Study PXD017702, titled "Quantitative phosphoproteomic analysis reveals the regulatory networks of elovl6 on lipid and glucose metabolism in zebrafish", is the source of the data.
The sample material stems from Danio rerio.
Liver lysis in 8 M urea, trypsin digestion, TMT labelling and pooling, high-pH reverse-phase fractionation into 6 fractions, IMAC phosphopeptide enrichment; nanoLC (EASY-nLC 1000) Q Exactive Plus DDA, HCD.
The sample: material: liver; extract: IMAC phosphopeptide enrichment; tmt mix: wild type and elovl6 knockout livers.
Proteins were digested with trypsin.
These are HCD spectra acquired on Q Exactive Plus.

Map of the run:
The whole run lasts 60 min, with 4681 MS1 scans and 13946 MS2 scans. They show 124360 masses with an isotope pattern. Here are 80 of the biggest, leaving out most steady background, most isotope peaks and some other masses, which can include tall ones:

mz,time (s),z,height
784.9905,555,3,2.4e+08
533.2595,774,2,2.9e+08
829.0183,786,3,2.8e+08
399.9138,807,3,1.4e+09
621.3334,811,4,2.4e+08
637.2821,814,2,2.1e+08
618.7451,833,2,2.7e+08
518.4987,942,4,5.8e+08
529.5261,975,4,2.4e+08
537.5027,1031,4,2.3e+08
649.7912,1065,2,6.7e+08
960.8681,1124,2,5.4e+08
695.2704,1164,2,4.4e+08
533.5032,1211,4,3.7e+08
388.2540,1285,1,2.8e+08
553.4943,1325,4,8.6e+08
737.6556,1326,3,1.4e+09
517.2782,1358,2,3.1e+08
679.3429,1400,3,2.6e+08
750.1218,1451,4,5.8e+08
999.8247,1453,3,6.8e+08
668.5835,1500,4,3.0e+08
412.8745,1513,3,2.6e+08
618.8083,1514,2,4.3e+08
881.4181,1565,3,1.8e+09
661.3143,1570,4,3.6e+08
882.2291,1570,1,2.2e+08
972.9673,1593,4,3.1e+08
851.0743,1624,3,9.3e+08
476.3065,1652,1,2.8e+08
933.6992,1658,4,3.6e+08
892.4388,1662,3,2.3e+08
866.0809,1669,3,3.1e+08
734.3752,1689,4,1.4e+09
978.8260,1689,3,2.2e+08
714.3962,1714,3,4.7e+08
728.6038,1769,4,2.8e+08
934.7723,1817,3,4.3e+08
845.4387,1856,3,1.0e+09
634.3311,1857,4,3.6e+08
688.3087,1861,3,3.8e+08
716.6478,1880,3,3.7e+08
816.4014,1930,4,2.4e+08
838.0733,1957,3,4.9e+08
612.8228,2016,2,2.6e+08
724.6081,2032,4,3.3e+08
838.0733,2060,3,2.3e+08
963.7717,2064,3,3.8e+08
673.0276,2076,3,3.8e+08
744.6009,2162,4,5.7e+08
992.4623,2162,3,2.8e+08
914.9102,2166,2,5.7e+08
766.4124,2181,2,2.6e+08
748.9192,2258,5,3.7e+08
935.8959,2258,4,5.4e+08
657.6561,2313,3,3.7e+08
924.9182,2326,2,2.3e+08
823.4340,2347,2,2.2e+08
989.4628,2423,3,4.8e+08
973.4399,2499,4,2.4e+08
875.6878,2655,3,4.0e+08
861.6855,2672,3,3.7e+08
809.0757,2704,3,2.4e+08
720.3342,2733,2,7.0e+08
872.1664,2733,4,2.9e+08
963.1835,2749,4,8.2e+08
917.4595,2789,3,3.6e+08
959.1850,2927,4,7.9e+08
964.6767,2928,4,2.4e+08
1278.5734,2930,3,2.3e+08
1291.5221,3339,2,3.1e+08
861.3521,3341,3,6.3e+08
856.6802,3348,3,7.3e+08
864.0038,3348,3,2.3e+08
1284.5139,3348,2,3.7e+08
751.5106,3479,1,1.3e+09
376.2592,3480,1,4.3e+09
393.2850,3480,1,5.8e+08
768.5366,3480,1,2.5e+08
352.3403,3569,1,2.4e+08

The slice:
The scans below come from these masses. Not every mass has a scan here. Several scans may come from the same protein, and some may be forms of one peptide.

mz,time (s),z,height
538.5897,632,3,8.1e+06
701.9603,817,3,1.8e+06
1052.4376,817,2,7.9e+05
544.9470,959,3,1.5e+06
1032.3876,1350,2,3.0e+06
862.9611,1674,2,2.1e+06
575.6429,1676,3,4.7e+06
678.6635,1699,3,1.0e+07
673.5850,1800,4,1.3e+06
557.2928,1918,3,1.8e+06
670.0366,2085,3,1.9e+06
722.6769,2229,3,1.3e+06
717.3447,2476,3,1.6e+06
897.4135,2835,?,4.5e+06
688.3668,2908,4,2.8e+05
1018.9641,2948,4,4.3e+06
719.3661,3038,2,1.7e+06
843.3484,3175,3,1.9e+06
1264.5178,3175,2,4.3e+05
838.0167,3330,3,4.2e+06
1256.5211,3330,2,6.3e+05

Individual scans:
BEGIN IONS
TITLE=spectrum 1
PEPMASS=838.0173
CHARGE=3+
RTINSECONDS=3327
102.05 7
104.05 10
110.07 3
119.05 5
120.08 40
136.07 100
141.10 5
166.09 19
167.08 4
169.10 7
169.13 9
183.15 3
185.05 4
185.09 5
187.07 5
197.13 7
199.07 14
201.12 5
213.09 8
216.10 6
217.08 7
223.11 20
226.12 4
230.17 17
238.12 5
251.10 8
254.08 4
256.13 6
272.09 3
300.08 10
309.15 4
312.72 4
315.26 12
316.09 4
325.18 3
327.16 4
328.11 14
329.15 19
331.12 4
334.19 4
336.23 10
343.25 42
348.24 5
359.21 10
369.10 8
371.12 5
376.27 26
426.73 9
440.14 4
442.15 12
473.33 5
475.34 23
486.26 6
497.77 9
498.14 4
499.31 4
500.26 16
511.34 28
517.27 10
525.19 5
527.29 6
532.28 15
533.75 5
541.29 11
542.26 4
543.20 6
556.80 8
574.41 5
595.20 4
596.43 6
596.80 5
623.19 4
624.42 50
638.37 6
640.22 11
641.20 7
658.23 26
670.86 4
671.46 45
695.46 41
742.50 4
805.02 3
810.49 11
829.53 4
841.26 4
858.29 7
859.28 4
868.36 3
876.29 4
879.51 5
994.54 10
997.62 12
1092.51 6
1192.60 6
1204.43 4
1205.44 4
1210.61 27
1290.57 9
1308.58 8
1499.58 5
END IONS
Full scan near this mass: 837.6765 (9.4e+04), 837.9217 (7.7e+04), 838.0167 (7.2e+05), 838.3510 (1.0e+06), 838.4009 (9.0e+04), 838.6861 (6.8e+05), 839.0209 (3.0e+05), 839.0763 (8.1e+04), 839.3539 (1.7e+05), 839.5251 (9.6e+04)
ID: (tmt)-IPALADS(ph)DSEPDDNTDMSYF
Confidence: 0.99
From: a variant or close relative of Tight junction protein ZO-2b isoform X1 (tjp2b, A0AB32U188)
Fragment assignments:
Imm-E: 102.05
Imm-M: 104.05
Imm-F: 120.08
Imm-Y: 136.07
int. PA-CO: 141.10
y1: 166.09
int. PA: 169.10
int. PD-CO: 185.09
int. AD: 187.07
int. SE-H2O: 199.07
int. PD: 213.09
int. NT: 216.10
int. SE: 217.08
int. SY-CO: 223.11
whole tag: 230.17
int. SY: 251.10
a1: 315.26
int. PDD: 328.11
y2: 329.15
int. DNT: 331.12
b1: 343.25
int. PDDN: 442.15
b3: 511.34
int. PDDNT: 543.20
a4: 596.43
b4: 624.42
int. PDDNTD: 658.23
b5: 695.46
b6: 810.49
b7-H3PO4: 879.51
b8-H3PO4: 994.54
b8: 1092.51
y10: 1204.43
y10 isotope: 1205.44
b10-H3PO4: 1210.61
b10-H2O: 1290.57
b10: 1308.58

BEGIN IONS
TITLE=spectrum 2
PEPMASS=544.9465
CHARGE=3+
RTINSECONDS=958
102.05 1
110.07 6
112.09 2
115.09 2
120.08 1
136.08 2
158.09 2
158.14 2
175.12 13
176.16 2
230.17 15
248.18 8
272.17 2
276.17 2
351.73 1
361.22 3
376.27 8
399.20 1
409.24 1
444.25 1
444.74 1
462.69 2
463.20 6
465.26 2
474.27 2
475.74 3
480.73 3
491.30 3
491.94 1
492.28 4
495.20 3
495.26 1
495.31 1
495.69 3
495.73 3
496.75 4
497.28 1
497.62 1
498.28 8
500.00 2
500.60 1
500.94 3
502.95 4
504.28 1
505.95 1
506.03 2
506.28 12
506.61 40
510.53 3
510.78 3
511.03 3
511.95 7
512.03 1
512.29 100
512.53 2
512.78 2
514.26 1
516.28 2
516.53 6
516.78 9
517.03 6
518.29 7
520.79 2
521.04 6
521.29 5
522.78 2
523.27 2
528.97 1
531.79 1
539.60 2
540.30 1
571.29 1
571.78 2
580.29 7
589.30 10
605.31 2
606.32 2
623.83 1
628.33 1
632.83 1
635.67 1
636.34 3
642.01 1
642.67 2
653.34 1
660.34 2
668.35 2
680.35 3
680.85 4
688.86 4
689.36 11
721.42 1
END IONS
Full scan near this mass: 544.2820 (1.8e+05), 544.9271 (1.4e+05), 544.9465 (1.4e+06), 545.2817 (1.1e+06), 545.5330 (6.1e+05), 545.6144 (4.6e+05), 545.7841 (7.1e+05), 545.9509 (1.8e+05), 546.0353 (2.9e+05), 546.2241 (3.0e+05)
ID: unassigned

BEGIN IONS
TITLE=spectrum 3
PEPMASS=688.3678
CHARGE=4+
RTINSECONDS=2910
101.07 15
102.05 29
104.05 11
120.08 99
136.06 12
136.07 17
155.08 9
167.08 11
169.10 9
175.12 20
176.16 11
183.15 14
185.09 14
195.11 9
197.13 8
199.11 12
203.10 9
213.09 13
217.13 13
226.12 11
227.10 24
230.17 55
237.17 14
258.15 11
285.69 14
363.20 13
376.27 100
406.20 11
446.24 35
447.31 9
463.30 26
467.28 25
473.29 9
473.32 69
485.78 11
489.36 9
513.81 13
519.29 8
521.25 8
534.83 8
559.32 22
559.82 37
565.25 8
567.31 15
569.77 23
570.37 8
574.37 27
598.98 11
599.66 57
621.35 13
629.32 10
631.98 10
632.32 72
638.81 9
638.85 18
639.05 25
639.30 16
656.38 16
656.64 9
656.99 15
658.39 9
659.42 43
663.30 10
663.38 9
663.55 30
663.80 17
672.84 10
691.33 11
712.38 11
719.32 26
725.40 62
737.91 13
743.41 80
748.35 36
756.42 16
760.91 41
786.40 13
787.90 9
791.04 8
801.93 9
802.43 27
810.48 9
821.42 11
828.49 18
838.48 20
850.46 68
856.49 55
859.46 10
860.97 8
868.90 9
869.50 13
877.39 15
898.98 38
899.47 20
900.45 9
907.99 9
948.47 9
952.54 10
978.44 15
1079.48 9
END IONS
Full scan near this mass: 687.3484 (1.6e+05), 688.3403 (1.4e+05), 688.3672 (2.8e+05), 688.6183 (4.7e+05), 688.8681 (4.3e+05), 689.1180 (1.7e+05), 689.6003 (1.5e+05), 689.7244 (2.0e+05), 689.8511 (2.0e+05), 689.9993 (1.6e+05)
ID: no confident match

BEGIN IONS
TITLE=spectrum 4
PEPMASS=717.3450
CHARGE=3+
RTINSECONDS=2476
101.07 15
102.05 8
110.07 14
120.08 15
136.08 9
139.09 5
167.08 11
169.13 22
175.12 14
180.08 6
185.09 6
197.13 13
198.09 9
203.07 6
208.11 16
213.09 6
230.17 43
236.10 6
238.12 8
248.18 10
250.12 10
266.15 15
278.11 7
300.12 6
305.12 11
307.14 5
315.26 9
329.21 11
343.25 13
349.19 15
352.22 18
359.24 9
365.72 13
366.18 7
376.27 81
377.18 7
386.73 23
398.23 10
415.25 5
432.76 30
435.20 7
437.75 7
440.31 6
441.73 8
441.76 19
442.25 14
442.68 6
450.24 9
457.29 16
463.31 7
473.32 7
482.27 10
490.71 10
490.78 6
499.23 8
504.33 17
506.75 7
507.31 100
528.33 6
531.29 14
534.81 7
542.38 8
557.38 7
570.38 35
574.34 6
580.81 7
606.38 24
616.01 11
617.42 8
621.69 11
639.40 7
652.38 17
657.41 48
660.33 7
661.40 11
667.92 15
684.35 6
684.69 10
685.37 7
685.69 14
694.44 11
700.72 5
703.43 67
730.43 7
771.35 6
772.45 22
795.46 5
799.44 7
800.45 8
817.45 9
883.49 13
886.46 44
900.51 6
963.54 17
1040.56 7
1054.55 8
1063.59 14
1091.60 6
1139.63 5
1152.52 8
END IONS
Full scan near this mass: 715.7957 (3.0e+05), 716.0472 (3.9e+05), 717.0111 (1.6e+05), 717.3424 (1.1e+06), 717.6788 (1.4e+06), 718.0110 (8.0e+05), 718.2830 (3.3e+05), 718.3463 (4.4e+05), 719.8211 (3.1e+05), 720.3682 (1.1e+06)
ID: (tmt)-INISC(cam)S(ph)PAQS(ph)PVMK(tmt)
Confidence: 0.99
From: Septin 12 (septin12, E7FGH0)
Fragment assignments:
Imm-Q: 101.07
int. PV-CO: 169.13
int. PV: 197.13
whole tag: 230.17
a1: 315.26
b1: 343.25
y4 2+: 352.22
y1: 376.27
y5-H3PO4 2+: 386.73
b2: 457.29
y2: 507.31
y8-H3PO4 2+: 534.81
a3: 542.38
b3: 570.38
y3: 606.38
b4-H2O: 639.40
b4: 657.41
y4: 703.43
y5-H3PO4: 772.45
b5: 817.45
b6-H3PO4: 886.46
y6-H3PO4: 900.51
b8-H3PO4: 1054.55
b8: 1152.52

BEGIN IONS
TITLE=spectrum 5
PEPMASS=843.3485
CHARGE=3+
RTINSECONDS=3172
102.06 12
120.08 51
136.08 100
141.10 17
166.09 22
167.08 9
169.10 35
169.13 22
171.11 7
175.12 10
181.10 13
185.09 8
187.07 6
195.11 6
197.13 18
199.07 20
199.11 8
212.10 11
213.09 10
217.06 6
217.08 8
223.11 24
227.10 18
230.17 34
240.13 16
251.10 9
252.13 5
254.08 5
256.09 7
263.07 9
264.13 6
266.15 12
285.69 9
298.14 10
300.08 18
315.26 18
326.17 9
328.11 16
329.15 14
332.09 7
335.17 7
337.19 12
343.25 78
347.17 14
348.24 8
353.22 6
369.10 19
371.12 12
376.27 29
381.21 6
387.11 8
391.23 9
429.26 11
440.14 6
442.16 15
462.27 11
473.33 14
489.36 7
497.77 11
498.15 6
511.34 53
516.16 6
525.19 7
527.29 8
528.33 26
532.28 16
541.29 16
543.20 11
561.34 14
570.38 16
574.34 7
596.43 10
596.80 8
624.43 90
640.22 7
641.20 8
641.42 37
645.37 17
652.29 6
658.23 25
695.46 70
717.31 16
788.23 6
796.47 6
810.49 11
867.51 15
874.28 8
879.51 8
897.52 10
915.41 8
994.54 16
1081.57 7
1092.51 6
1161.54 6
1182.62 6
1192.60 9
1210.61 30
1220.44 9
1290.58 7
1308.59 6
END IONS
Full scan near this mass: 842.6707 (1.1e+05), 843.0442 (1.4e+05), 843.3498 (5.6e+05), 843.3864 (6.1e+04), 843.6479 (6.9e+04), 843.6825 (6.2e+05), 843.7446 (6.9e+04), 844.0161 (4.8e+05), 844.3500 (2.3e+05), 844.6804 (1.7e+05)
Compared with scan 1, this peptide measures about 15.99 Da heavier. The peaks in common include scan 1's b3, b4, b5, b6, b8, b10, y1 and y2. Moved by the same mass: that scan's y10 to 1220.44.
ID: (tmt)-IPALADS(ph)DSEPDDNTDM(ox)SYF
Confidence: 0.95
From: a variant or close relative of Tight junction protein ZO-2b isoform X1 (tjp2b, A0AB32U188)
Fragment assignments:
Imm-E: 102.06
Imm-F: 120.08
Imm-Y: 136.08
y1: 166.09
whole tag: 230.17
a1: 315.26
int. PDD: 328.11
y2: 329.15
b1: 343.25
int. PALA: 353.22
int. PDDN: 442.16
b3: 511.34
int. PDDNT: 543.20
a4: 596.43
b4: 624.43
int. PDDNTD: 658.23
b5: 695.46
b6: 810.49
b7-H3PO4: 879.51
b8-H3PO4: 994.54
b9-H3PO4: 1081.57
b8: 1092.51
b9-H2O: 1161.54
b10-H3PO4: 1210.61
y10: 1220.44
b10-H2O: 1290.58
b10: 1308.59

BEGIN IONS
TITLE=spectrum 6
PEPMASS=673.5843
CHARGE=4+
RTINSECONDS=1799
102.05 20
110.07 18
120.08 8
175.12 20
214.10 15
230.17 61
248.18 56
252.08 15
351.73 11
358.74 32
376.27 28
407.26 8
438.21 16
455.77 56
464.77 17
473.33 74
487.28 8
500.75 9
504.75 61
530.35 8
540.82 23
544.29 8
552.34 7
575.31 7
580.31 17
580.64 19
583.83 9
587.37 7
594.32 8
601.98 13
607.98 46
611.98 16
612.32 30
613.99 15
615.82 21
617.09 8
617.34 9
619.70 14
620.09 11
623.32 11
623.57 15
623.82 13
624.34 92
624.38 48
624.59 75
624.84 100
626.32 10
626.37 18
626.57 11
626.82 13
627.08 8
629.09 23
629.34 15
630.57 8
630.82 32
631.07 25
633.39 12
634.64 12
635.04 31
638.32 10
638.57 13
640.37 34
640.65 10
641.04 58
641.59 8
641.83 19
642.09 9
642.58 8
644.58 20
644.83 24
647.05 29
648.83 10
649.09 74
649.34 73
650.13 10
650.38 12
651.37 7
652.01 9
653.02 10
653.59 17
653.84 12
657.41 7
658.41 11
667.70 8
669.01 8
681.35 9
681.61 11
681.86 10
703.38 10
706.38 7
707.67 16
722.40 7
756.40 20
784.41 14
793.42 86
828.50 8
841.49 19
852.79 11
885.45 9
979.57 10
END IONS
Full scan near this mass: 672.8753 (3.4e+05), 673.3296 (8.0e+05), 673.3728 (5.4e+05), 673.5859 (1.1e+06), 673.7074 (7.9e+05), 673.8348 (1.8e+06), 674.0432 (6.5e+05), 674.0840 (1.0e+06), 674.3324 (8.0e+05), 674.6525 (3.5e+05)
ID: none found

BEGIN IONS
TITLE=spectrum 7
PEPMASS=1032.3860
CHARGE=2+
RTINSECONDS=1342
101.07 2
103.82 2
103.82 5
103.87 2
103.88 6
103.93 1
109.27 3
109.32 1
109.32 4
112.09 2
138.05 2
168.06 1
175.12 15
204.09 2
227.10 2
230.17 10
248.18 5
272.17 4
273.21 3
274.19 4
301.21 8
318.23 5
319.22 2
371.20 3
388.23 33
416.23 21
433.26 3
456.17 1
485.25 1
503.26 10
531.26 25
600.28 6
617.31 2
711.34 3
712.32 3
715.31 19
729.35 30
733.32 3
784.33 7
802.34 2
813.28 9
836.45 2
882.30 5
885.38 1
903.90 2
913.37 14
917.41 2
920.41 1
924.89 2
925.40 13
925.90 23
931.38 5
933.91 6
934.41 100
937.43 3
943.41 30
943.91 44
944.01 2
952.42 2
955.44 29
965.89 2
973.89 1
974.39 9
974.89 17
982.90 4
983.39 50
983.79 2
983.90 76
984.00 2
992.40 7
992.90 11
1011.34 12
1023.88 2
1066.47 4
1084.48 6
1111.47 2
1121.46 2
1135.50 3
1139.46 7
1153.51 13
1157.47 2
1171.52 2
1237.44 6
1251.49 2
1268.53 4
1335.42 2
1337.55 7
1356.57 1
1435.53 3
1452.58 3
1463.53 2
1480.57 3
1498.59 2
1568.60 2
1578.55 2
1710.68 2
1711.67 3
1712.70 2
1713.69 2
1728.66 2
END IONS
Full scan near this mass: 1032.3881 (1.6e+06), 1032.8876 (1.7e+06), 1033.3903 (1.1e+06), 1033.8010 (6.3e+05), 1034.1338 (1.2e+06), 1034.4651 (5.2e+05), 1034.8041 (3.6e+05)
ID: (tmt)-ADDS(ph)DS(ph)EPEPEDNVR
Confidence: 0.99
From: 5'-3' exoribonuclease (xrn2, A0A0R4ISJ3)
Fragment assignments:
Imm-R-NH3: 112.09
y1: 175.12
whole tag: 230.17
a1: 273.21
y2: 274.19
b1: 301.21
y3-NH3: 371.20
y3: 388.23
b2: 416.23
int. PEDN: 456.17
y4-H2O: 485.25
y4: 503.26
b3: 531.26
b4-H3PO4: 600.28
y6-H2O: 711.34
y6-NH3: 712.32
b5-H3PO4: 715.31
y6: 729.35
b5: 813.28
y8-H2O: 937.43
y8: 955.44
parent-H3PO4 2+: 983.39
parent-H3PO4 2+ isotope: 983.90
b7-H3PO4: 1011.34
parent-NH3 2+: 1023.88
y9-H2O: 1066.47
y9: 1084.48
y10-H3PO4: 1153.51
b9-H3PO4: 1237.44
y10: 1251.49
y11-H3PO4: 1268.53
b9: 1335.42
y12-H3PO4: 1435.53
b11-H3PO4: 1463.53
b12-H3PO4: 1578.55

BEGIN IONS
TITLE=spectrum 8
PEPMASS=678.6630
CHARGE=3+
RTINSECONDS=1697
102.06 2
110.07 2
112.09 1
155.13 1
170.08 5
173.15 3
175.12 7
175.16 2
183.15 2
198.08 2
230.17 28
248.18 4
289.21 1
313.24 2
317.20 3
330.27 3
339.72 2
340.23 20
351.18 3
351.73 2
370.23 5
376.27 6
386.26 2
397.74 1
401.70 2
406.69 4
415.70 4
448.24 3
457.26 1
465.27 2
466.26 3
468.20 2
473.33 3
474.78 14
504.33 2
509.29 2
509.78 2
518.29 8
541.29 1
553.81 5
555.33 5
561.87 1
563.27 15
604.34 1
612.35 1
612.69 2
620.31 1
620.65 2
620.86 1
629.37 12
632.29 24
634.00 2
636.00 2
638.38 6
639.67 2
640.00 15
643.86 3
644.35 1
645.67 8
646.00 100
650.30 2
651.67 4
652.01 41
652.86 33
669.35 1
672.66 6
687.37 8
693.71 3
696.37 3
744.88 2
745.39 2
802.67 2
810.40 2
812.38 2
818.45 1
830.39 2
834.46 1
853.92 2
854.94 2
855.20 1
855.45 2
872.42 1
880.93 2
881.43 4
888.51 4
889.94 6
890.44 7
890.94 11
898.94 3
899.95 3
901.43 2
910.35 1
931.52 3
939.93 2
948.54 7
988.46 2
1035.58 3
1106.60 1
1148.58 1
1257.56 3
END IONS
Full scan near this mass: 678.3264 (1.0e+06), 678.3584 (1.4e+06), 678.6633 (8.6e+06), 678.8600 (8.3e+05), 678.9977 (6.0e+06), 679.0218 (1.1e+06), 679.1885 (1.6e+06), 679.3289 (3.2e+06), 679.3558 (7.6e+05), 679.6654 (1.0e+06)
ID: (tmt)-SMDS(ph)PTASPGDFK(tmt)R
Confidence: 0.95
From: Rho GTPase-activating protein 29 (arhgap29, Q6PCS4)
Fragment assignments:
Imm-R-NH3: 112.09
y1: 175.12
whole tag: 230.17
a1: 289.21
b1: 317.20
y3 2+: 340.23
y4 2+: 397.74
b2: 448.24
y6-NH3 2+: 466.26
y6 2+: 474.78
y7-H2O 2+: 509.29
y7-NH3 2+: 509.78
y7 2+: 518.29
y8 2+: 553.81
b3: 563.27
y9 2+: 604.34
b4-H3PO4: 632.29
y10-H2O 2+: 643.86
y10-NH3 2+: 644.35
parent-H3PO4 3+: 646.00
y10 2+: 652.86
parent-H2O 3+: 672.66
y11-H3PO4 2+: 687.37
y12-H3PO4 2+: 744.88
y12-H3PO4 2+ isotope: 745.39
y13-H3PO4 2+: 810.40
b6-H3PO4: 830.39
y5-NH3: 834.46
b7-H3PO4: 901.43
b6-H2O: 910.35
y6-NH3: 931.52
y6: 948.54
b8-H3PO4: 988.46
y7: 1035.58
y8: 1106.60
b11-H3PO4: 1257.56

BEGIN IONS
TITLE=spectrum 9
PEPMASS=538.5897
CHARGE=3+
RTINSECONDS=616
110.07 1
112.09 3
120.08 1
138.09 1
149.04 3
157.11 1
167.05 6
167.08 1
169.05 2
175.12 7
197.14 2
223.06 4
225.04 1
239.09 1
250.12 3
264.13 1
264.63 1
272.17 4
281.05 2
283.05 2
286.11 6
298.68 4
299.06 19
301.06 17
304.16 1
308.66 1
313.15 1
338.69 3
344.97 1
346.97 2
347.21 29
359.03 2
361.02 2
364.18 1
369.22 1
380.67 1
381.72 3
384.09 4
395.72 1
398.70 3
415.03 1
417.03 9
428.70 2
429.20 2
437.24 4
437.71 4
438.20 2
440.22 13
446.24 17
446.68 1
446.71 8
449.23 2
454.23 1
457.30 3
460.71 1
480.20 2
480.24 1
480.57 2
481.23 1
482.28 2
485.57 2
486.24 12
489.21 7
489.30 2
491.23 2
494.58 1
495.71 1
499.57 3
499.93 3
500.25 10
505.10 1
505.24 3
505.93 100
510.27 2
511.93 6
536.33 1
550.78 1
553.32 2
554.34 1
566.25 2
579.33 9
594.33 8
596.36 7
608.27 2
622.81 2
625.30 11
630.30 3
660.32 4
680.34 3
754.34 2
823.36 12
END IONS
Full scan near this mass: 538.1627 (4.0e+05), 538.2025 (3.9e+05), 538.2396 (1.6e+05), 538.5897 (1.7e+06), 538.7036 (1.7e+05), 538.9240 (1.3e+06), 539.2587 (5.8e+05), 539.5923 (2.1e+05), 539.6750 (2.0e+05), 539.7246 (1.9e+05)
ID: no reliable match

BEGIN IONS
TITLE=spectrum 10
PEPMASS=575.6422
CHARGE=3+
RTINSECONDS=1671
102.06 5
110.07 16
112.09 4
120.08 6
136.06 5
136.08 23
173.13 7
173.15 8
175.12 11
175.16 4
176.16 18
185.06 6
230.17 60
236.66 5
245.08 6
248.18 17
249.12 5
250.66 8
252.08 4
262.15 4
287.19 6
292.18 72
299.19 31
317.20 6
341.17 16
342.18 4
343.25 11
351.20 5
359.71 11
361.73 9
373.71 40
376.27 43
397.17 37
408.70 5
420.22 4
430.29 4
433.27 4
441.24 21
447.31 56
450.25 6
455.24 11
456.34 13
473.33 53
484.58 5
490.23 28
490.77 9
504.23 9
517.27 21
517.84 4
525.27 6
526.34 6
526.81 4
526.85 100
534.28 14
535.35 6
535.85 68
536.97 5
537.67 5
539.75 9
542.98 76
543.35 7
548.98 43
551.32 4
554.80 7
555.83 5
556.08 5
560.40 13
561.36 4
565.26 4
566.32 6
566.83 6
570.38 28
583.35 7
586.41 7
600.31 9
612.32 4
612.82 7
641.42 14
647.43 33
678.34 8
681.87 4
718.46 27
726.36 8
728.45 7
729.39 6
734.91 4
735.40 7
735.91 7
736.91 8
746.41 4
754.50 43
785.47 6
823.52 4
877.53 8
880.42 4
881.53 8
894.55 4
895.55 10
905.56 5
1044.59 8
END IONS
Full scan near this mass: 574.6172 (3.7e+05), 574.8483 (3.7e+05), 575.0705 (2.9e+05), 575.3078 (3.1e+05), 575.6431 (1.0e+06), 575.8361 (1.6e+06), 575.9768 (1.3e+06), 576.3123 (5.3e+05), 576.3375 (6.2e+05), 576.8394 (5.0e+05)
ID: (tmt)-RNT(ph)YYASIAK(tmt)
Confidence: 0.99
From: Medium-chain specific acyl-CoA dehydrogenase, mitochondrial (acadm, A2CG95)
Fragment assignments:
Imm-R-NH3: 112.09
Imm-Y: 136.08
whole tag: 230.17
b2 2+: 250.66
b3-H3PO4 2+: 292.18
b3 2+: 341.17
b4-H3PO4 2+: 373.71
y1: 376.27
y2-NH3: 430.29
y2: 447.31
b5-H3PO4 2+: 455.24
b5 2+: 504.23
b7-H3PO4 2+: 534.28
b6 2+: 539.75
parent-H3PO4 3+: 542.98
y3: 560.40
b3-H3PO4: 583.35
y4: 647.43
y5: 718.46
b4-H3PO4: 746.41
y6: 881.53
y7: 1044.59

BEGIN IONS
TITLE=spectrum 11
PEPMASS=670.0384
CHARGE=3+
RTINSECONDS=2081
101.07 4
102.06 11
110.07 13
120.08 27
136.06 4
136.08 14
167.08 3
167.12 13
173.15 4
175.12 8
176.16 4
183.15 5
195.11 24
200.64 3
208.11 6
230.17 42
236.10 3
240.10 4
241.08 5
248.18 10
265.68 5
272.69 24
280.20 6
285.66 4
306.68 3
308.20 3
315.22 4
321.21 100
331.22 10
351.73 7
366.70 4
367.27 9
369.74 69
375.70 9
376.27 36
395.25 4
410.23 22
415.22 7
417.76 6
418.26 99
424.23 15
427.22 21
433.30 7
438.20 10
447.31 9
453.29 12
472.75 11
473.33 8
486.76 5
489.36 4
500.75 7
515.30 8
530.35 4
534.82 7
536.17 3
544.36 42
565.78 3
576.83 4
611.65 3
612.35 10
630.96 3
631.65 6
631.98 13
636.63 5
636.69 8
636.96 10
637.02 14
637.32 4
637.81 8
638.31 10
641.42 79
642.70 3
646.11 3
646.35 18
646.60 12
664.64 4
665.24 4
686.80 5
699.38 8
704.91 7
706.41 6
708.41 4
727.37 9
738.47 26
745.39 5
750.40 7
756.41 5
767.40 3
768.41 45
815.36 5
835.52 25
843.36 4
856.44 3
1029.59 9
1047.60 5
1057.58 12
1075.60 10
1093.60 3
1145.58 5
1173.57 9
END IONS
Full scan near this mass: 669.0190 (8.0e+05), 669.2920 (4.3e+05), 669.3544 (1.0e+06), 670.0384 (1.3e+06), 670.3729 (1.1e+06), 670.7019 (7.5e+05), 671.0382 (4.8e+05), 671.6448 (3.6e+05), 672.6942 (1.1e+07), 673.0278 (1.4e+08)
ID: (tmt)-TPPSSS(ph)PPLPPPPAK(tmt)
Confidence: 0.95
From: PHD finger protein 21Ab (phf21ab, A0ACD6B814)
Fragment assignments:
int. PP-CO: 167.12
int. PP: 195.11
whole tag: 230.17
y3 2+: 272.69
int. PPL: 308.20
y4 2+: 321.21
b1: 331.22
y5 2+: 369.74
y1: 376.27
y6 2+: 418.26
y2: 447.31
int. PPSSS(ph): 536.17
y3: 544.36
b4: 612.35
y4: 641.42
y10-H2O 2+: 646.35
b5: 699.38
y5: 738.47
b6-H3PO4: 768.41
y6: 835.52
b9-H3PO4: 1075.60
a9: 1145.58
b9: 1173.57

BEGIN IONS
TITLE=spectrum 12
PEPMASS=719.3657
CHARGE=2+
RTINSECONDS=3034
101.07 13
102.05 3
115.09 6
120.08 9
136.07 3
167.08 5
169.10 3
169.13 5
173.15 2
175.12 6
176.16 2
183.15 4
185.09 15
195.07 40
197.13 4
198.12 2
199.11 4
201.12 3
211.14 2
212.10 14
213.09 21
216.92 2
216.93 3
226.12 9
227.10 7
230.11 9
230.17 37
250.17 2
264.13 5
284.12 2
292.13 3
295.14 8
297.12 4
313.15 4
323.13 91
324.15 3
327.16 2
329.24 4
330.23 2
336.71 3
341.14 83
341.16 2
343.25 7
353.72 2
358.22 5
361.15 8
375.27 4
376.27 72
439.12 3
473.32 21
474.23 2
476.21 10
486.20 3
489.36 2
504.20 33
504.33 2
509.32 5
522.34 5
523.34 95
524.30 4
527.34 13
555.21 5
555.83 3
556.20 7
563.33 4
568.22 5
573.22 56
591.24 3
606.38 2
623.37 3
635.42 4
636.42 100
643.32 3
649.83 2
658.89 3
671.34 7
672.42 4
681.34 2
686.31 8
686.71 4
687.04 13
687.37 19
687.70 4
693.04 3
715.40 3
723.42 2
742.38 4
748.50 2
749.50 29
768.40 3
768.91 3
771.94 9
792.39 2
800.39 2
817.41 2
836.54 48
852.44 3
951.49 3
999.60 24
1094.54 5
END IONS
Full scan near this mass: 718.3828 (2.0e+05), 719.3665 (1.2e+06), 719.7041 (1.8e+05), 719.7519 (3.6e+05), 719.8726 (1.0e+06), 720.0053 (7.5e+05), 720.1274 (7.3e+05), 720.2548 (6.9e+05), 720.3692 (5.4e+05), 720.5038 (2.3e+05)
ID: (ac)-ST(ph)QYSILFK(tmt)
Confidence: 0.60
Other contenders: (ac)-S(ph)TQYSILFK(tmt) 0.35
Localization is not certain.
From: Superkiller complex protein 8 (skic8, Q6P5M2)
Fragment assignments (best match):
Imm-Q: 101.07
a1: 102.05
Imm-F: 120.08
Imm-Y: 136.07
int. SI: 201.12
b2-H3PO4: 213.09
whole tag: 230.17
int. QY-CO: 264.13
int. QY: 292.13
b3-H3PO4: 341.14
y1: 376.27
b3: 439.12
b4-H3PO4: 504.20
y2: 523.34
b5-H3PO4: 591.24
y3: 636.42
y4: 749.50
b7-H3PO4: 817.41
y5: 836.54
y6: 999.60

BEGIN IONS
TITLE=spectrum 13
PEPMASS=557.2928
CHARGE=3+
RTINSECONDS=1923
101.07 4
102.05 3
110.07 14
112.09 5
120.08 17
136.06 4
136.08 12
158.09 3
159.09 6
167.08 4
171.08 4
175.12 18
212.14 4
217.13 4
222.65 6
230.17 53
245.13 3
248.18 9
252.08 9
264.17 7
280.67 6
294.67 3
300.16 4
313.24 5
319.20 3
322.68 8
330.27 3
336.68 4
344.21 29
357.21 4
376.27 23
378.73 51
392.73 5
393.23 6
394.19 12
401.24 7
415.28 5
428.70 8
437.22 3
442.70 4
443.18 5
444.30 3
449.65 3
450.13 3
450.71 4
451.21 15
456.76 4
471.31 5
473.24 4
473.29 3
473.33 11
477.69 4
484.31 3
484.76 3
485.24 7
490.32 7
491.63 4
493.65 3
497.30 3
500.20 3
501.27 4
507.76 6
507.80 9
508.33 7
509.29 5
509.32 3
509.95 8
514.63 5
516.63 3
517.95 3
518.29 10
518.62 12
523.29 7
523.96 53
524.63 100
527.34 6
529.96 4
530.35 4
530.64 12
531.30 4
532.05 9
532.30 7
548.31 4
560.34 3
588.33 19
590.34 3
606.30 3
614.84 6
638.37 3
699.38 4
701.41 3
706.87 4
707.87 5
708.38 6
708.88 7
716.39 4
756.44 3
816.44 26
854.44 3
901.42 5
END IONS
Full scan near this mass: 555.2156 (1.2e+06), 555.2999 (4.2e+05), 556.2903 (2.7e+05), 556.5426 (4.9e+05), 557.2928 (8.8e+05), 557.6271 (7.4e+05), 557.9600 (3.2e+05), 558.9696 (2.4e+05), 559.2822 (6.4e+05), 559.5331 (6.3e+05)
ID: (tmt)-NPFIDTQT(ph)LRR
Confidence: 0.85
From: Rho GTPase-activating protein 29 (arhgap29, Q6PCS4)
Fragment assignments:
Imm-Q: 101.07
Imm-R-NH3: 112.09
Imm-F: 120.08
y1-NH3: 158.09
y1: 175.12
y3 2+: 222.65
whole tag: 230.17
y4-H3PO4 2+: 264.17
b1: 344.21
y6-H3PO4 2+: 378.73
y3: 444.30
int. PFID: 473.24
parent-H3PO4 3+: 524.63
y4-H3PO4: 527.34
a3: 560.34
b3: 588.33
y9-H2O 2+: 606.30
y10-H3PO4 2+: 614.84
b10-H3PO4 2+: 699.38
b4: 701.41
y6-H3PO4: 756.44
b5: 816.44

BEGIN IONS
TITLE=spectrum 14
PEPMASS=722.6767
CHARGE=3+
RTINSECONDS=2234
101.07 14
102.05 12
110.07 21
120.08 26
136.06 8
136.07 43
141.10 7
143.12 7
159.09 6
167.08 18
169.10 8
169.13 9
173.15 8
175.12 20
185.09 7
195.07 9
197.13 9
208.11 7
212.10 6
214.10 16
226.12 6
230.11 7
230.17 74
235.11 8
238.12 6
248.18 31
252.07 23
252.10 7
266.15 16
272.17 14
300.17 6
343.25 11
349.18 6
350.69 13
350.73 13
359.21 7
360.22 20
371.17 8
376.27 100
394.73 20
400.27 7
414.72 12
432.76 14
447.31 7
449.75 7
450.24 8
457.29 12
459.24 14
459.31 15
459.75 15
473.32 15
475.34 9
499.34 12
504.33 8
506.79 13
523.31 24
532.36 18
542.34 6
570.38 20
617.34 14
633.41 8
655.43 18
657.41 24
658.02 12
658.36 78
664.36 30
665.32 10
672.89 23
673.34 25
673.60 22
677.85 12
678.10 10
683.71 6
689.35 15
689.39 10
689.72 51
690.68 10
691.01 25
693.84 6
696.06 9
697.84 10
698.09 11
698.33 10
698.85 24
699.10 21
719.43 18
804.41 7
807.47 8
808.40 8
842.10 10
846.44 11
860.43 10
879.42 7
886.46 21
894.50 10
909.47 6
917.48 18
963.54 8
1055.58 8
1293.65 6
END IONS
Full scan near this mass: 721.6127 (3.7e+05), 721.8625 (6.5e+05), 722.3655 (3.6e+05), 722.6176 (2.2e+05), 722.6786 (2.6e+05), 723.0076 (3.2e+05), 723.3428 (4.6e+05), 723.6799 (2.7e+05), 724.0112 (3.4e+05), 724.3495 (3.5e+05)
Relative to scan 4, the neutral mass is about 16.00 Da heavier. The peaks in common include that scan's b1, b2, b3, b4 and y1. Shifted by that mass, divided by the ion's charge: that scan's y2 to 523.31, y4 to 719.43, y4 2+ to 360.22.
ID: (tmt)-INISC(cam)S(ph)PAQS(ph)PVM(ox)K(tmt)
Confidence: 0.99
From: Septin 12 (septin12, E7FGH0)
Fragment assignments:
Imm-Q: 101.07
whole tag: 230.17
b1: 343.25
y4 2+: 360.22
y1: 376.27
y5-H3PO4 2+: 394.73
b2: 457.29
y2-CH4SO: 459.31
y2: 523.31
b3: 570.38
y4-CH4SO: 655.43
b4: 657.41
y4: 719.43
b6-H3PO4: 886.46

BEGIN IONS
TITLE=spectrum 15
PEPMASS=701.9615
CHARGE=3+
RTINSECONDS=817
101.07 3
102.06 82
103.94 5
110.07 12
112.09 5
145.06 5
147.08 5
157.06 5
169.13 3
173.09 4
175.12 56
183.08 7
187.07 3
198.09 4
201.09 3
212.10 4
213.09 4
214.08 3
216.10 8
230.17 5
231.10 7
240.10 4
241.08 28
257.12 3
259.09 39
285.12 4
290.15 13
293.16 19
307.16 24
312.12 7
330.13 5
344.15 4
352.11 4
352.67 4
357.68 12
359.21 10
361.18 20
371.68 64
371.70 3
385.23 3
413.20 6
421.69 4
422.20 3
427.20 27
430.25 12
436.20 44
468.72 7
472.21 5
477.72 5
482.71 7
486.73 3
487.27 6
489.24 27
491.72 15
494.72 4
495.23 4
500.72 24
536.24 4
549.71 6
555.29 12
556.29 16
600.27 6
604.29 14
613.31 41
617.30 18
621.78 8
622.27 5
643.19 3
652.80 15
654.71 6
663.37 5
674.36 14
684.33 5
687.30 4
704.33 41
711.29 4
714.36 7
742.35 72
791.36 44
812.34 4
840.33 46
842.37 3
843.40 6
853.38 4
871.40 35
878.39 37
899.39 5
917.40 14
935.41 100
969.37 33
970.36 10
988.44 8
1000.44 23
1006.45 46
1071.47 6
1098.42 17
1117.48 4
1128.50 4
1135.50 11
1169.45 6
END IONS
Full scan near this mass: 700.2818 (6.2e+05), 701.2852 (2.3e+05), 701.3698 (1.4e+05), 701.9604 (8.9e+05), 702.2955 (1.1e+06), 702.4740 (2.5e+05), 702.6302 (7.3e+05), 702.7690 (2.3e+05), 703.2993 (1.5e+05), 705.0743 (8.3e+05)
ID: (tmt)-EAGS(ph)GEEEAGSSSQQADR
Confidence: 0.99
From: Splicing factor Cactin (cactin, F1Q8W0)
Fragment assignments:
Imm-Q: 101.07
Imm-E: 102.06
Imm-R-NH3: 112.09
int. GS: 145.06
int. EA-CO: 173.09
y1: 175.12
int. EA-H2O: 183.08
int. GE: 187.07
int. SQ-H2O: 198.09
int. EA: 201.09
int. SQ: 216.10
whole tag: 230.17
int. EE-CO: 231.10
int. EE-H2O: 241.08
int. QQ: 257.12
int. EE: 259.09
y2: 290.15
int. EEA-H2O: 312.12
int. EEA: 330.13
y3-NH3: 344.15
y6 2+: 352.67
b1: 359.21
y3: 361.18
b2: 430.25
y4-NH3: 472.21
b3: 487.27
y4: 489.24
y10-H2O 2+: 494.72
y10-H2O 2+ isotope: 495.23
b4-H3PO4: 556.29
y5-NH3: 600.27
b5-H3PO4: 613.31
y5: 617.30
y6-NH3: 687.30
y6: 704.33
b5: 711.29
b6-H3PO4: 742.35
y7: 791.36
a6: 812.34
b6: 840.33
b7-H3PO4: 871.40
y8: 878.39
y9-H2O: 917.40
y9: 935.41
b7: 969.37
y10-H2O: 988.44
b8-H3PO4: 1000.44
y10: 1006.45
b9-H3PO4: 1071.47
b8: 1098.42
y11-H2O: 1117.48
b10-H3PO4: 1128.50
y11: 1135.50
b9: 1169.45

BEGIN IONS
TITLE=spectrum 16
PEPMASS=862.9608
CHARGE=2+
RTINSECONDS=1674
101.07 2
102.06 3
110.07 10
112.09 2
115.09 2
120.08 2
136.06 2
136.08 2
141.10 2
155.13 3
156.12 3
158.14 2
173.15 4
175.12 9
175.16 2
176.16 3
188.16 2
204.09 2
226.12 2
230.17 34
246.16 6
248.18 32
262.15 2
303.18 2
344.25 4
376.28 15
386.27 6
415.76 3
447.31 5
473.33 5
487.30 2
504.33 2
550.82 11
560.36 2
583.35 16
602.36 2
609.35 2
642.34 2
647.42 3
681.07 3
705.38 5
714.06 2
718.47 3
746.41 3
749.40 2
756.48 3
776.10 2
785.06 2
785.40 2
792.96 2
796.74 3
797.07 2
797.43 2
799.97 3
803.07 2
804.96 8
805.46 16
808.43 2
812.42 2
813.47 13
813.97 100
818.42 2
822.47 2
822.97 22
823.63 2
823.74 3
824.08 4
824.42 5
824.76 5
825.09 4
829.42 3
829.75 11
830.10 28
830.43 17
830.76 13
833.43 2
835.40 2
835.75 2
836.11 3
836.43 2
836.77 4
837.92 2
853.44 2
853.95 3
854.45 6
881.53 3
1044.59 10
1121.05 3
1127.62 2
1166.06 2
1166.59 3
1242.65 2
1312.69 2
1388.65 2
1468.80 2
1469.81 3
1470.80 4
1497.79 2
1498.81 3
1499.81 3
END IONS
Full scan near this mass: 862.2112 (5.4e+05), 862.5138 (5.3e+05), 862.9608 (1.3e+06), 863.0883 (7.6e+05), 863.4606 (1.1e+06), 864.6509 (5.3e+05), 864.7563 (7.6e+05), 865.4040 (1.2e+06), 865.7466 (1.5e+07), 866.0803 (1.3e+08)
Same neutral mass as scan 10, in a different charge state and at about the same time. Recurring here: scan 10's y1, y2, y4, y5, y6 and y7.
ID: (tmt)-RNT(ph)YYASIAK(tmt)
Confidence: 0.99
From: Medium-chain specific acyl-CoA dehydrogenase, mitochondrial (acadm, A2CG95)
Fragment assignments:
Imm-R-NH3: 112.09
Imm-Y: 136.08
whole tag: 230.17
y1: 376.28
b1: 386.27
y2: 447.31
b3-H3PO4: 583.35
y4: 647.42
y5: 718.47
b4-H3PO4: 746.41
parent-H3PO4 2+: 813.97
parent-H2O 2+: 853.95
parent-NH3 2+: 854.45
y6: 881.53
y7: 1044.59
y8-H3PO4: 1127.62

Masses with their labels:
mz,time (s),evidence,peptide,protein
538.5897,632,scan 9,unknown,-
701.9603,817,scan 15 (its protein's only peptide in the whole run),(tmt)-EAGS(ph)GEEEAGSSSQQADR,cactin (rests on one peptide)
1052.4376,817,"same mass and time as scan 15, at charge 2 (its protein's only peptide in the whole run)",(tmt)-EAGS(ph)GEEEAGSSSQQADR,cactin (rests on one peptide)
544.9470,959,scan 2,unknown,-
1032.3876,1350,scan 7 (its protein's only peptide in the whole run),(tmt)-ADDS(ph)DS(ph)EPEPEDNVR,xrn2 (rests on one peptide)
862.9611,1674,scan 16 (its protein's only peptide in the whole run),(tmt)-RNT(ph)YYASIAK(tmt),acadm (rests on one peptide)
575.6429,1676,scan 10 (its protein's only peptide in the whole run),(tmt)-RNT(ph)YYASIAK(tmt),acadm (rests on one peptide)
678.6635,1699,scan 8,(tmt)-SMDS(ph)PTASPGDFK(tmt)R,arhgap29
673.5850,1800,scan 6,unknown,-
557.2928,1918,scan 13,(tmt)-NPFIDTQT(ph)LRR,arhgap29
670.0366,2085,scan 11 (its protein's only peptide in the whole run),(tmt)-TPPSSS(ph)PPLPPPPAK(tmt),phf21ab (rests on one peptide)
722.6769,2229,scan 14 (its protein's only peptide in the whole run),(tmt)-INISC(cam)S(ph)PAQS(ph)PVM(ox)K(tmt),septin12 (rests on one peptide)
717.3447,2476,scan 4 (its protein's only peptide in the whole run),(tmt)-INISC(cam)S(ph)PAQS(ph)PVMK(tmt),septin12 (rests on one peptide)
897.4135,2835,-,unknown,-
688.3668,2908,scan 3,unknown,-
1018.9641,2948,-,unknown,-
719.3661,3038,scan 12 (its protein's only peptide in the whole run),(ac)-ST(ph)QYSILFK(tmt) (site uncertain),skic8 (rests on one peptide)
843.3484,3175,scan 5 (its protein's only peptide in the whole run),(tmt)-IPALADS(ph)DSEPDDNTDM(ox)SYF,a variant or close relative of tjp2b (rests on one peptide)
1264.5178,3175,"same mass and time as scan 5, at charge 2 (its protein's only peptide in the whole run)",(tmt)-IPALADS(ph)DSEPDDNTDM(ox)SYF,a variant or close relative of tjp2b (rests on one peptide)
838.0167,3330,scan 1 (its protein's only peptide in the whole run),(tmt)-IPALADS(ph)DSEPDDNTDMSYF,a variant or close relative of tjp2b (rests on one peptide)
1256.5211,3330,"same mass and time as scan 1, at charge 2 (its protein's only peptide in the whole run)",(tmt)-IPALADS(ph)DSEPDDNTDMSYF,a variant or close relative of tjp2b (rests on one peptide)

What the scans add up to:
- Scans 8 and 13: 2 peptides of Rho GTPase-activating protein 29 (arhgap29, Q6PCS4). These scans cover residues 610-623 and 1116-1126 of its 1337 residues.